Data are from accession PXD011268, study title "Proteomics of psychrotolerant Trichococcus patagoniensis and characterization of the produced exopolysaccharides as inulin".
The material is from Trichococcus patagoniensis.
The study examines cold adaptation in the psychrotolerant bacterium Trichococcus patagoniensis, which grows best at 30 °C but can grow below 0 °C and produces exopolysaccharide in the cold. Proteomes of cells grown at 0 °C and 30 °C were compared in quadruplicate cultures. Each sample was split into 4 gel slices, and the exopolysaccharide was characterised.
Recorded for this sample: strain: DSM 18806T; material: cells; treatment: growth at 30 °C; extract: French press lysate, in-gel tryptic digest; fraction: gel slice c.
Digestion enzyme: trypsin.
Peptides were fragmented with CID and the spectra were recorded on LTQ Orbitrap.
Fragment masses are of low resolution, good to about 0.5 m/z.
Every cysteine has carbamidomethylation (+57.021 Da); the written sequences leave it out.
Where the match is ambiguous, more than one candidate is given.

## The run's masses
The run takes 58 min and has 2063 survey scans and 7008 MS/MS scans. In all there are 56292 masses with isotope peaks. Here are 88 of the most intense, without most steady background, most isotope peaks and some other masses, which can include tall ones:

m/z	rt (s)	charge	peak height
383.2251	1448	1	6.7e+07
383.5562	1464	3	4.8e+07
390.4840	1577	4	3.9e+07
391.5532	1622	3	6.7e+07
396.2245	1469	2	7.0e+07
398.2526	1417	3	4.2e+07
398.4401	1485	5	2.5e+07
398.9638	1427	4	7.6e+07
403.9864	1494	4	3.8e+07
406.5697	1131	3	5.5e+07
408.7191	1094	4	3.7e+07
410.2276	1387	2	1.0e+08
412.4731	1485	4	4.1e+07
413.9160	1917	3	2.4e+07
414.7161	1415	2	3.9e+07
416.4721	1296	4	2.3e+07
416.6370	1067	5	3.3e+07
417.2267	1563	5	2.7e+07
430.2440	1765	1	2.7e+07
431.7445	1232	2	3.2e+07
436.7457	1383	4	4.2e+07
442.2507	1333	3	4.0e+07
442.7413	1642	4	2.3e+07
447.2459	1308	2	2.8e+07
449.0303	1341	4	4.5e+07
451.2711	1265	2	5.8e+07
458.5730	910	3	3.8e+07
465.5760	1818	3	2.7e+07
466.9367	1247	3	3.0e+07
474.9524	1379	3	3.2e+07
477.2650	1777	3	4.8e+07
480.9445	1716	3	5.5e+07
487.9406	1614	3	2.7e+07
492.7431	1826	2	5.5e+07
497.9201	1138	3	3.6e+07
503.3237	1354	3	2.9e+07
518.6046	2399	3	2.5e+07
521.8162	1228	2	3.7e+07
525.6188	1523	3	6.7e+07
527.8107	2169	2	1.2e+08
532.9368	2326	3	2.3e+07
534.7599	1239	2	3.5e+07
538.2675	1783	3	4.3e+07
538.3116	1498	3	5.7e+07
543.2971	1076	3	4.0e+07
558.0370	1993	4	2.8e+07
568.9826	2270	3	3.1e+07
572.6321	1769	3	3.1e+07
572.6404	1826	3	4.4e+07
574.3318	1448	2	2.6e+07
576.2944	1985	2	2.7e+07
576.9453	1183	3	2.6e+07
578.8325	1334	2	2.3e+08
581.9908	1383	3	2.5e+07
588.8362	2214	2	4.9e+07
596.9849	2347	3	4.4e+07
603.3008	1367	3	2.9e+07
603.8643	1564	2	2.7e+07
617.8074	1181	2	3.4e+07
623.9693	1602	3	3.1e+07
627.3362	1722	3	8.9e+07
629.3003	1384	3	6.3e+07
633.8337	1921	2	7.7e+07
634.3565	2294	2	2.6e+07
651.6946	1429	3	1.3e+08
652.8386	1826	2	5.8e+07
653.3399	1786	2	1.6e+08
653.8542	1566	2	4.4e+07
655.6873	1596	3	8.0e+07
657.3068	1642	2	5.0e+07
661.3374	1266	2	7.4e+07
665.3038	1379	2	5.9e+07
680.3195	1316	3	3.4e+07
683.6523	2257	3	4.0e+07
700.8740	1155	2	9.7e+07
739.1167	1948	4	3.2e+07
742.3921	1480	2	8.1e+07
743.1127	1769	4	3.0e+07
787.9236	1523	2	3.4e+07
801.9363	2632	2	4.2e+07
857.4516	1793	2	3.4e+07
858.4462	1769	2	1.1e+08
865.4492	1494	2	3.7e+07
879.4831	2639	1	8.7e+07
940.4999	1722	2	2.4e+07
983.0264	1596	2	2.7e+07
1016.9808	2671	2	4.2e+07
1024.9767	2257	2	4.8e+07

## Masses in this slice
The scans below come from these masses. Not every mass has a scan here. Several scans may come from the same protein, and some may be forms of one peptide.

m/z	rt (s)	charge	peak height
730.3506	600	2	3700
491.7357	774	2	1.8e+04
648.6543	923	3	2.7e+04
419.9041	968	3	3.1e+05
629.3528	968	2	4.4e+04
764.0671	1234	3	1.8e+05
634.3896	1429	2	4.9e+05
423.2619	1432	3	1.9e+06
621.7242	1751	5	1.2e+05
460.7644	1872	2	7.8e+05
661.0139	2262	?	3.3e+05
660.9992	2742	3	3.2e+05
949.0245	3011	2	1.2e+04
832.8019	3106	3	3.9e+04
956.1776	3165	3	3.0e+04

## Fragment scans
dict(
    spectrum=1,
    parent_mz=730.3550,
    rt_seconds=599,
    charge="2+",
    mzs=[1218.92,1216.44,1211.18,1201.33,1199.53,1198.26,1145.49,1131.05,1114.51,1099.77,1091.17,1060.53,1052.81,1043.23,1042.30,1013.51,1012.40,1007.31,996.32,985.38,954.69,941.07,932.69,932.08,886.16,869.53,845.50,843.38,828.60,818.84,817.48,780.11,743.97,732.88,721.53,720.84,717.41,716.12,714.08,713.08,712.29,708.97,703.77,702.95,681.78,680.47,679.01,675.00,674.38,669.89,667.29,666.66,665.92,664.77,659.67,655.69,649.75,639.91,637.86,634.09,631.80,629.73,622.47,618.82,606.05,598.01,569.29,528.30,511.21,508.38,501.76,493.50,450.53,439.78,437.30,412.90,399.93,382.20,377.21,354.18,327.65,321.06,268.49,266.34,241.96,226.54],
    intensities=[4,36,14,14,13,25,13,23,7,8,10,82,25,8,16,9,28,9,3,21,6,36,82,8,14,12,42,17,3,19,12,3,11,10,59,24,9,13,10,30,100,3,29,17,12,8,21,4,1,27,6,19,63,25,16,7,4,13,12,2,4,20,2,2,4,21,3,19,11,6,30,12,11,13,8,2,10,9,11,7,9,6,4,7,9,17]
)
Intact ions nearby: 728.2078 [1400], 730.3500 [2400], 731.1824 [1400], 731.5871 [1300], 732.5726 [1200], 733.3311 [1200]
Suggested sequence: LAGSAQSTNEADAPK
Assignment confidence: high, 99%
Could also be: none
Protein: Threonylcarbamoyl-AMP synthase (C8U37_105142, A0A2T5IN47)
Annotated peaks:
932.69,y9
1060.53,y10
721.53,parent-18^2+
845.50,y8
1216.44,b13
528.30,b6
1145.49,b12
1199.53,b13-17
511.21,b6-17
382.20,b5-18
1114.51,y11-17
828.60,y8-17

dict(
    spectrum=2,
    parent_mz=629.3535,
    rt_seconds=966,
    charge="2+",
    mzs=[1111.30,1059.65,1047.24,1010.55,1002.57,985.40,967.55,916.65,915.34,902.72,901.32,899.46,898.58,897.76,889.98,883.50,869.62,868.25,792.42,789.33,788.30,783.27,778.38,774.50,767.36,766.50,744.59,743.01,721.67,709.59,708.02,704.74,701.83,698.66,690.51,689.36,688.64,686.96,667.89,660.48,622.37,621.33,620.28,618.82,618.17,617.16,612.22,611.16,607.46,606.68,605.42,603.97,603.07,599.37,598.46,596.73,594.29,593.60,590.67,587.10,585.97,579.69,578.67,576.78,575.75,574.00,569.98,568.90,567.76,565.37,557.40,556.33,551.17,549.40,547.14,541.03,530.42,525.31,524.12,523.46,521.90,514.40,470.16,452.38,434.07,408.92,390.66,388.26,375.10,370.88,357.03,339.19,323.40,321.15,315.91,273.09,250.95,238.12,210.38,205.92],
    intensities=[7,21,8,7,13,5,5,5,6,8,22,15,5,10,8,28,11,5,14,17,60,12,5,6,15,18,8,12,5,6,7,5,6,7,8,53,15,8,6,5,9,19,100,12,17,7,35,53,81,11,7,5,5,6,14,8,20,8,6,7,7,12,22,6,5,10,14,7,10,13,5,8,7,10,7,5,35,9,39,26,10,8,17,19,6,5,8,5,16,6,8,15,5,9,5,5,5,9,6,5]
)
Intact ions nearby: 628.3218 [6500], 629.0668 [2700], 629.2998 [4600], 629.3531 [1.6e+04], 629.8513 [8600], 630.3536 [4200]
Suggested sequence: TPGTIVASRPMK
Assignment confidence: high, 99%
Could also be: none
Protein: Cell shape-determining protein MreB (mreB, A0A2T5IR81)
Annotated peaks:
620.28,parent-18^2+
788.30,y7
689.36,y6
530.42,y10^2+
883.50,b9
578.67,y11^2+
901.32,y8
1059.65,y10
618.17,y5
470.16,b5
789.33,y7 iso1
375.10,y3
339.19,b4-18
1002.57,y9
238.12,b3-18
690.51,y6 iso1
551.17,b6-18
985.40,y9-17

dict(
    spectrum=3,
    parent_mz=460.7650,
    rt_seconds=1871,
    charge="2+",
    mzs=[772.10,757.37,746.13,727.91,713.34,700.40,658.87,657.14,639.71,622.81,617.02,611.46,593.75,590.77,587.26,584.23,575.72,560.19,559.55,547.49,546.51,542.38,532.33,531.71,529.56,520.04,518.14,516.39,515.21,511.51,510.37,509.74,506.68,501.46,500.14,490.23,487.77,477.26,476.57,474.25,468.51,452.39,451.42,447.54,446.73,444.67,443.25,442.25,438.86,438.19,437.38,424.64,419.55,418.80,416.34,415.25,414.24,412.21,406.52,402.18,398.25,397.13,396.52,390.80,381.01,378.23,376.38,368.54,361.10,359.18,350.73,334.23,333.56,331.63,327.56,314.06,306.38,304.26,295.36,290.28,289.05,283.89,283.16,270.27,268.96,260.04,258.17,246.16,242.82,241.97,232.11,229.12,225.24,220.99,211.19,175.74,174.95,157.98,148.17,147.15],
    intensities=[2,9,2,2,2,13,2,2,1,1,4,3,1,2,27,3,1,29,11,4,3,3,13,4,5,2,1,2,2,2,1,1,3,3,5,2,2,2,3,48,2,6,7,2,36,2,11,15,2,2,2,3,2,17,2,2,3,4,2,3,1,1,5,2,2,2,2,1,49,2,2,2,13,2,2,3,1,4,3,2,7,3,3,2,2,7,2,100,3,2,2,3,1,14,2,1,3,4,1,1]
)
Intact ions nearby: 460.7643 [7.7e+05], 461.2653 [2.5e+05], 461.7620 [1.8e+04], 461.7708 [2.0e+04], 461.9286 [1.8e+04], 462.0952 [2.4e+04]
Suggested sequence: YGLLIGER
Assignment confidence: high, 99%
Could also be: none
Protein: Cell shape-determining protein MreB (mreB, A0A2T5IR81)
Annotated peaks:
361.10,y3
474.25,y4
560.19,b5
587.26,y5
220.99,b2
532.33,a5
700.40,y6
757.37,y7
304.26,y2
157.98,y1-17
174.95,y1
542.38,b5-18

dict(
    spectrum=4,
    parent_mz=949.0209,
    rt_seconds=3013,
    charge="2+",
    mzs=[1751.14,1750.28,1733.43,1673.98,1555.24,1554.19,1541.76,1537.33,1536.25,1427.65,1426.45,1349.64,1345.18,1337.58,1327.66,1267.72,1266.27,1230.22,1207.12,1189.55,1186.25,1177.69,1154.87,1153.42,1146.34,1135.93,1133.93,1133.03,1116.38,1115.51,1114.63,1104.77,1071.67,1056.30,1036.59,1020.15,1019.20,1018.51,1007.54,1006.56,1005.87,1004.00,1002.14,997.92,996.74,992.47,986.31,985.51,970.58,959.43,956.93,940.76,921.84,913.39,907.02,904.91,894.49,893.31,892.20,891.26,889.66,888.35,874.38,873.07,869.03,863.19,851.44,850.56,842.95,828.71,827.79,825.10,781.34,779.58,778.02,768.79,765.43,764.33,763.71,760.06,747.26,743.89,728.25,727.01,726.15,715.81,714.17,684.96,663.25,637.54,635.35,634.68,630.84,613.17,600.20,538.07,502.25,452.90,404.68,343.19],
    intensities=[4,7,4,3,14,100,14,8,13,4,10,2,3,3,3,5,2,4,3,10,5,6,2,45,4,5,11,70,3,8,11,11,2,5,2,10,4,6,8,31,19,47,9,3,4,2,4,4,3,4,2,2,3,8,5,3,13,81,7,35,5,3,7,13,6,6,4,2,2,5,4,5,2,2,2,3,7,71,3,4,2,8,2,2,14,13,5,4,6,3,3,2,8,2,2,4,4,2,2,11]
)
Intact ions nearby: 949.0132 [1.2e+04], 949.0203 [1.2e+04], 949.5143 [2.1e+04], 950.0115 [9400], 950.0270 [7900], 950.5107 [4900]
Suggested sequence: ELIDCLFLEPNPIPVK
Assignment confidence: fairly high, 90%
Could also be: none
Protein: 4-hydroxy-tetrahydrodipicolinate synthase (dapA, A0A2T5IHH5)
Annotated peaks:
893.31,y8
764.33,y7
1153.42,y10
891.26,b7
1006.56,y9
726.15,b6-18
1541.76,y13
894.49,y8 iso1
343.19,y3
1426.45,y12
1007.54,y9 iso1
892.20,b7 iso1
765.43,y7 iso1
1427.65,y12 iso1
1327.66,b11-17
747.26,y7-17
727.01,b6-18 iso1
613.17,b5-18

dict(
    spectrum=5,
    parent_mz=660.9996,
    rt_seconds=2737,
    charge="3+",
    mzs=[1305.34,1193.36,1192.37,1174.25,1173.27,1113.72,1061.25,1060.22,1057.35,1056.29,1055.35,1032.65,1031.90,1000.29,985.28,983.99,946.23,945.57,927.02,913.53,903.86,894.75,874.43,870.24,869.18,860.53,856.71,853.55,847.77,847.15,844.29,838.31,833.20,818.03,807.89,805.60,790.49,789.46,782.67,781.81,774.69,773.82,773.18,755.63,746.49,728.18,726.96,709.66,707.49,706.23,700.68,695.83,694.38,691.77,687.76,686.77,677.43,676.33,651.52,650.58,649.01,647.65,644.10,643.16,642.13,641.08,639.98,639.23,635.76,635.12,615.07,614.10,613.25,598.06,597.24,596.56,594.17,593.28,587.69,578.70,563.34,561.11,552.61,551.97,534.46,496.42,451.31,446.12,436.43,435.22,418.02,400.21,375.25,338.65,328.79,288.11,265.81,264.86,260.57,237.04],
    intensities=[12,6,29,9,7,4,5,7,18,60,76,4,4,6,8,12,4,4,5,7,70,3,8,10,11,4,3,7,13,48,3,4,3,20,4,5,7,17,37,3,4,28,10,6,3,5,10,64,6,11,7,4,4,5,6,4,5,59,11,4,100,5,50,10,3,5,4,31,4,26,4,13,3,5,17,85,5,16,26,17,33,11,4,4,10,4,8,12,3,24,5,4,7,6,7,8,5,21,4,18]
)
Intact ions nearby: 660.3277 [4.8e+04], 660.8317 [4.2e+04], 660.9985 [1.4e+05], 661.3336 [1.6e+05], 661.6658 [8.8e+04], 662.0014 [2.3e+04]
Suggested sequence: SSTAAGDRMDEAIIQFIR
Assignment confidence: high, 99%
Could also be: none
Protein: Cell shape-determining protein MreB (mreB, A0A2T5IR81)
Annotated peaks:
596.56,b12^2+
903.86,b17^2+ or y16^2+
709.66,b14^2+
676.33,y5
847.15,b16^2+
782.67,y13^2+
563.34,y4
1192.37,b12
587.69,b12-18^2+
435.22,y3
818.03,y14^2+
789.46,y6
561.11,b11^2+
288.11,y2
853.55,y15^2+
790.49,y6 iso1
1193.36,b12 iso1
338.65,y5^2+
677.43,y5 iso1
860.53,y7
400.21,b5-18

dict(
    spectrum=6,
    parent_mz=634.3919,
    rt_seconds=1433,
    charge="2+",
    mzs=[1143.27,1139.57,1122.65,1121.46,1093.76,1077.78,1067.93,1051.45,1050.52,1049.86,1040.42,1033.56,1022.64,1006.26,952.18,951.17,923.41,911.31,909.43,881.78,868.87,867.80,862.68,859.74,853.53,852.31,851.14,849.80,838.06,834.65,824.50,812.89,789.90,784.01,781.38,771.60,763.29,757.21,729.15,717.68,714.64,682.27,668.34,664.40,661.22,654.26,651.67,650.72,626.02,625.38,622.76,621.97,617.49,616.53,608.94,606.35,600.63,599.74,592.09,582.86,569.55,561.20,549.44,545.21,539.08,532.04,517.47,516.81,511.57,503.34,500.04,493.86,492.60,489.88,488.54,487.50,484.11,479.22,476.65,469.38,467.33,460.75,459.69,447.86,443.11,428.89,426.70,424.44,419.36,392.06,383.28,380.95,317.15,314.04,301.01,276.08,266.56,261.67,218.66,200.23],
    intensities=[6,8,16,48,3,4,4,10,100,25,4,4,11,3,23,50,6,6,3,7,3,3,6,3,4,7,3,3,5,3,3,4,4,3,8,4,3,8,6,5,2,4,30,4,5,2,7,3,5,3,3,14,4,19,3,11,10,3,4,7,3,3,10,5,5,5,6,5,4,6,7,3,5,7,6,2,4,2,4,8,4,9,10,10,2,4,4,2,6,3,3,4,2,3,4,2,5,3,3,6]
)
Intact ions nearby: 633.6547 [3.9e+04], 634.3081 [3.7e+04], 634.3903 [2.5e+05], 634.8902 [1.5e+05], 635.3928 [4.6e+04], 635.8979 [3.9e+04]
Suggested sequence: GIVIREPSVVAK
Assignment confidence: high, 99%
Could also be: none
Protein: Cell shape-determining protein MreB (mreB, A0A2T5IR81)
Annotated peaks:
1050.52,b10
951.17,b9
1121.46,b11
668.34,b6
952.18,b9 iso1
1122.65,b11 iso1
1022.64,a10
606.35,y11^2+
549.44,y10^2+
1051.45,b10 iso1
852.31,b8
503.34,y5
1033.56,b10-17
317.15,y3

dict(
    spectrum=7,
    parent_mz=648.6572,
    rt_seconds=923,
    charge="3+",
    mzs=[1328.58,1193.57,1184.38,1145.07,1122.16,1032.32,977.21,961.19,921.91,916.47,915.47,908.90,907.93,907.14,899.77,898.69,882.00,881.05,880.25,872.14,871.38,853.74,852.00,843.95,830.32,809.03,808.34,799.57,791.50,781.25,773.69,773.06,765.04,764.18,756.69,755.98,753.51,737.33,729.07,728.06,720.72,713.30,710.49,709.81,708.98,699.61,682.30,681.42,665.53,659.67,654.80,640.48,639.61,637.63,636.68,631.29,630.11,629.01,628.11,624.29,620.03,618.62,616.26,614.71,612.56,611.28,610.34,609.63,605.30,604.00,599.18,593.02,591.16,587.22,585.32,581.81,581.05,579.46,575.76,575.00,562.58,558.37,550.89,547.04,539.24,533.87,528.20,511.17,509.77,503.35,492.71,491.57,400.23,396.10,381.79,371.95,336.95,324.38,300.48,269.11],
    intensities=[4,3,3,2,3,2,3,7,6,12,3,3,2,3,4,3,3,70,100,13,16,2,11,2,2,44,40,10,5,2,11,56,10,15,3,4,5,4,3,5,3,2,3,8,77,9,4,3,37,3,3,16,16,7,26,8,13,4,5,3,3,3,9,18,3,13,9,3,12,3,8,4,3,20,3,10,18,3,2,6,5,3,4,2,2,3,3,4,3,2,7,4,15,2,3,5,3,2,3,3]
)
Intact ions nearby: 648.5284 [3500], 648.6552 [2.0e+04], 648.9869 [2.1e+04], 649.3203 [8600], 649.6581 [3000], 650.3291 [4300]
Suggested sequence: LAGSAQSTNEADAPKAPGMK
Assignment confidence: high, 99%
Could also be: none
Protein: Threonylcarbamoyl-AMP synthase (C8U37_105142, A0A2T5IN47)
Annotated peaks:
880.25,y18^2+
708.98,y14^2+
773.06,y15^2+
808.34,y16^2+
665.53,y13^2+
587.22,a7 or y18^3+
614.71,y12^2+
871.38,y18-18^2+
400.23,b5
611.28,y19^3+
852.00,y17^2+
799.57,y8
528.20,b6
830.32,b9
503.35,y5

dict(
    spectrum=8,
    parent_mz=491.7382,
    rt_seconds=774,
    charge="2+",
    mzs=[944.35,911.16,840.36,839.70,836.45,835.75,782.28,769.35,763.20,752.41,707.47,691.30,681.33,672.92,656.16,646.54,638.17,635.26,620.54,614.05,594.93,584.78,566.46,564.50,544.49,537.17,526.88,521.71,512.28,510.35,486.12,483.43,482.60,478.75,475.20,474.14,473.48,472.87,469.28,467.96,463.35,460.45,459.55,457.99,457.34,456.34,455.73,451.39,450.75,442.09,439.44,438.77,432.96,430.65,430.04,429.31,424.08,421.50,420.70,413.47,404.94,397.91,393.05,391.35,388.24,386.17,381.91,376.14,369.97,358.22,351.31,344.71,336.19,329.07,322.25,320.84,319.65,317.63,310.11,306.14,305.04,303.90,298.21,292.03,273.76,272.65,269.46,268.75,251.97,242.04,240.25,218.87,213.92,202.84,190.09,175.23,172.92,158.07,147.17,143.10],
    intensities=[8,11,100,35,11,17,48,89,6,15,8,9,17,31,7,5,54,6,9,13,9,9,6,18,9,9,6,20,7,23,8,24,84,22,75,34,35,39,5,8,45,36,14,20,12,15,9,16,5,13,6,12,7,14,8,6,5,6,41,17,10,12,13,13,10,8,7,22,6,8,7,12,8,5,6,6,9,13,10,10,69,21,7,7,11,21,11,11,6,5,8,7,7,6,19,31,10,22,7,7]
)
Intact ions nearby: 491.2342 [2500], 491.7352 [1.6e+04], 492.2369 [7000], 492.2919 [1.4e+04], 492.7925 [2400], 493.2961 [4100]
Suggested sequence: AAAMQAEYK
Assignment confidence: high, 99%
Could also be: none
Protein: 4-hydroxy-tetrahydrodipicolinate synthase (dapA, A0A2T5IHH5)
Annotated peaks:
840.36,y7
769.35,y6
482.60,parent-18^2+
638.17,y5
420.70,y7^2+
510.35,y4
456.34,y8^2+ or b5-17
836.45,b8
310.11,y2
319.65,y5^2+
143.10,b2
147.17,y1
656.16,b7-17
213.92,b3

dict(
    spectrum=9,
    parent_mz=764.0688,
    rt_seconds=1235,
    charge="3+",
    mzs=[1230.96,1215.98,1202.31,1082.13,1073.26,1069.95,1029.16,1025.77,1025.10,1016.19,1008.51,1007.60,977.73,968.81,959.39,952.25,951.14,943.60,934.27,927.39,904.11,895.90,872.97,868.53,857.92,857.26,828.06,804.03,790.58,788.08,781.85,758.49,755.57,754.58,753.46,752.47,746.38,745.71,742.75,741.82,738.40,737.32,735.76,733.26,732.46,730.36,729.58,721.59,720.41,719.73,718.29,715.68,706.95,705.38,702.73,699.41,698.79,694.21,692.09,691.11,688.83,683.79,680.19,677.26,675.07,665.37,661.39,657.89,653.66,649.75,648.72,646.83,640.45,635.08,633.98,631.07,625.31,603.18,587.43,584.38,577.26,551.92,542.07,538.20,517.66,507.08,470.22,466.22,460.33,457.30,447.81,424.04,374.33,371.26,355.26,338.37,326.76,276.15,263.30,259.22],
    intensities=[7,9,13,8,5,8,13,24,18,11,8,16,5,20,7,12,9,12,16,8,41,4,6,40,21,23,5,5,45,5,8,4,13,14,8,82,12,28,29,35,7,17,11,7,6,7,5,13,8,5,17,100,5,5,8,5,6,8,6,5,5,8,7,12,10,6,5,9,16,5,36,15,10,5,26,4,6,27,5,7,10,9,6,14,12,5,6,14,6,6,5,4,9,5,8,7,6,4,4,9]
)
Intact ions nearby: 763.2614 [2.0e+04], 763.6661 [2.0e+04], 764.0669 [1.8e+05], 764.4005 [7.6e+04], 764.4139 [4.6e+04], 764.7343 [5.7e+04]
Suggested sequence: not identified

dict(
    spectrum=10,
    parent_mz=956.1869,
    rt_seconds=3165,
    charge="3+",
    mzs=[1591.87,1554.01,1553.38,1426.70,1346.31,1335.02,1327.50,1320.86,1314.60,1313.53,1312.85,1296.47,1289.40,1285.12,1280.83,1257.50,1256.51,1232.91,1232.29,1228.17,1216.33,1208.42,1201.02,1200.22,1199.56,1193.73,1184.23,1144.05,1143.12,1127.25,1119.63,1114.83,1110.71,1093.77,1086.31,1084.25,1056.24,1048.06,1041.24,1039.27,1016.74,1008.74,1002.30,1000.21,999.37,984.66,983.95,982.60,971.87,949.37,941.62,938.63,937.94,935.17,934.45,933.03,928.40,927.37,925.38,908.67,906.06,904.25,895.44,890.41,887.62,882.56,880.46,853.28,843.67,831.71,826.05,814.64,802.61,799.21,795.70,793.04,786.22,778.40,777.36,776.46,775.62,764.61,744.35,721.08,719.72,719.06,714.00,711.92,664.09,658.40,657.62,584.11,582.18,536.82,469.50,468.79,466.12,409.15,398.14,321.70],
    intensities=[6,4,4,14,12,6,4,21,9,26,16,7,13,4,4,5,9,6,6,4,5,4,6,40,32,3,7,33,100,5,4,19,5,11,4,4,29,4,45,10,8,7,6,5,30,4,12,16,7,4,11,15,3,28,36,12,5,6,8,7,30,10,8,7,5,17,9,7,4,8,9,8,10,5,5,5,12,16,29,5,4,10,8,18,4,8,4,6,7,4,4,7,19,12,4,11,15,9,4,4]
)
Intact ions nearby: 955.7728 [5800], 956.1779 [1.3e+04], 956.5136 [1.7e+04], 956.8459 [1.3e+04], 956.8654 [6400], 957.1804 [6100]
Suggested sequence: AGVQLLGFNVGPMRLPLTDADQAVIDR
Assignment confidence: high, 99%
Could also be: none
Protein: 4-hydroxy-tetrahydrodipicolinate synthase (dapA, A0A2T5IHH5)
Annotated peaks:
1143.12,y21^2+
1041.24,y19^2+
934.45,y17^2+
1199.56,y22^2+
906.06,y16^2+
999.37,b10
777.36,b15^2+
1313.53,y12
1114.83,y20^2+
582.18,b6
721.08,b14^2+
882.56,b17^2+
1426.70,y13
1289.40,b25^2+
983.95,y18^2+
786.22,b8
933.03,b18^2+
826.05,b16^2+
1256.51,y23^2+ or a13
1314.60,y12 iso1
880.46,y24^3+
1296.47,y12-17
1002.30,y9
799.21,y7-17
1000.21,b10 iso1
1086.31,y10-17

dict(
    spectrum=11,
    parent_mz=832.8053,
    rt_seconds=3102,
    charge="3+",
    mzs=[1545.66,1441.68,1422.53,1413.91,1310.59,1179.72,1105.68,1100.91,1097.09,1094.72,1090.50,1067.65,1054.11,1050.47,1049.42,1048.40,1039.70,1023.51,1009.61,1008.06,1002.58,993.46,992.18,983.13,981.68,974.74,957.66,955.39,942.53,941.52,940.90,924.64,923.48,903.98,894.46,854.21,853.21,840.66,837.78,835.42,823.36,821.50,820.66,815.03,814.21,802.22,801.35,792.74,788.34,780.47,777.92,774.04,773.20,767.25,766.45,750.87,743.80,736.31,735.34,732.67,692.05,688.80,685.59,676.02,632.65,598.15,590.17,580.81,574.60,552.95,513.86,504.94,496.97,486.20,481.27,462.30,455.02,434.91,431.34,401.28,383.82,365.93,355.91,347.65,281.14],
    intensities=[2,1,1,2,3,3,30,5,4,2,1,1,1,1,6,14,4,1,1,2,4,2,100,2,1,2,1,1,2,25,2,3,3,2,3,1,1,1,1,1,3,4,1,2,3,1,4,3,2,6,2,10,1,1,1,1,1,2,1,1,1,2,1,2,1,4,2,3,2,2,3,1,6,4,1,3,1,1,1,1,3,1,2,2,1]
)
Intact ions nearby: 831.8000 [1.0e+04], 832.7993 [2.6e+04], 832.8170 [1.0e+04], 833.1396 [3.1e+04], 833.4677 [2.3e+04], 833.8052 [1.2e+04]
Suggested sequence: TGQNITPETLVELAKIDNIVSLK
Assignment confidence: fairly high, 90%
Could also be: none
Protein: 4-hydroxy-tetrahydrodipicolinate synthase (dapA, A0A2T5IHH5)
Annotated peaks:
992.18,y18^2+
1105.68,y20^2+
941.52,y17^2+
1048.40,y19^2+
774.04,y21-18^3+
1039.70,y19-18^2+
823.36,b8-18
777.92,y14^2+

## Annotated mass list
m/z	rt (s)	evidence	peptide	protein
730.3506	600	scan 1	LAGSAQSTNEADAPK	Threonylcarbamoyl-AMP synthase (A0A2T5IN47)
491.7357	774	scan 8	AAAMQAEYK	dapA
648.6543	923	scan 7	LAGSAQSTNEADAPKAPGMK	Threonylcarbamoyl-AMP synthase (A0A2T5IN47)
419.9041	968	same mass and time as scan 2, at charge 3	TPGTIVASRPMK	mreB
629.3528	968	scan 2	TPGTIVASRPMK	mreB
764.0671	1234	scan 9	not assigned	-
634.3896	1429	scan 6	GIVIREPSVVAK	mreB
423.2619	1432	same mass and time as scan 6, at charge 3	GIVIREPSVVAK	mreB
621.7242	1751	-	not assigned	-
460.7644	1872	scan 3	YGLLIGER	mreB
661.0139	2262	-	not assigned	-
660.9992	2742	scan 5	SSTAAGDRMDEAIIQFIR	mreB
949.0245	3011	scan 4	ELIDCLFLEPNPIPVK	dapA
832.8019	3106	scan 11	TGQNITPETLVELAKIDNIVSLK	dapA
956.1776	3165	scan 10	AGVQLLGFNVGPMRLPLTDADQAVIDR	dapA

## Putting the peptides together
- Scans 1 and 7: 2 peptides of Threonylcarbamoyl-AMP synthase (C8U37_105142, A0A2T5IN47). These scans cover residues 207-226 of its 342 residues.
- Scans 2, 3, 5 and 6: 4 peptides of Cell shape-determining protein MreB (mreB, A0A2T5IR81). These scans cover residues 28-39, 60-71, 178-195 and 198-205 of its 340 residues.
- Scans 4, 8, 10 and 11: 4 peptides of 4-hydroxy-tetrahydrodipicolinate synthase (dapA, A0A2T5IHH5). These scans cover residues 143-165 and 233-284 of its 295 residues.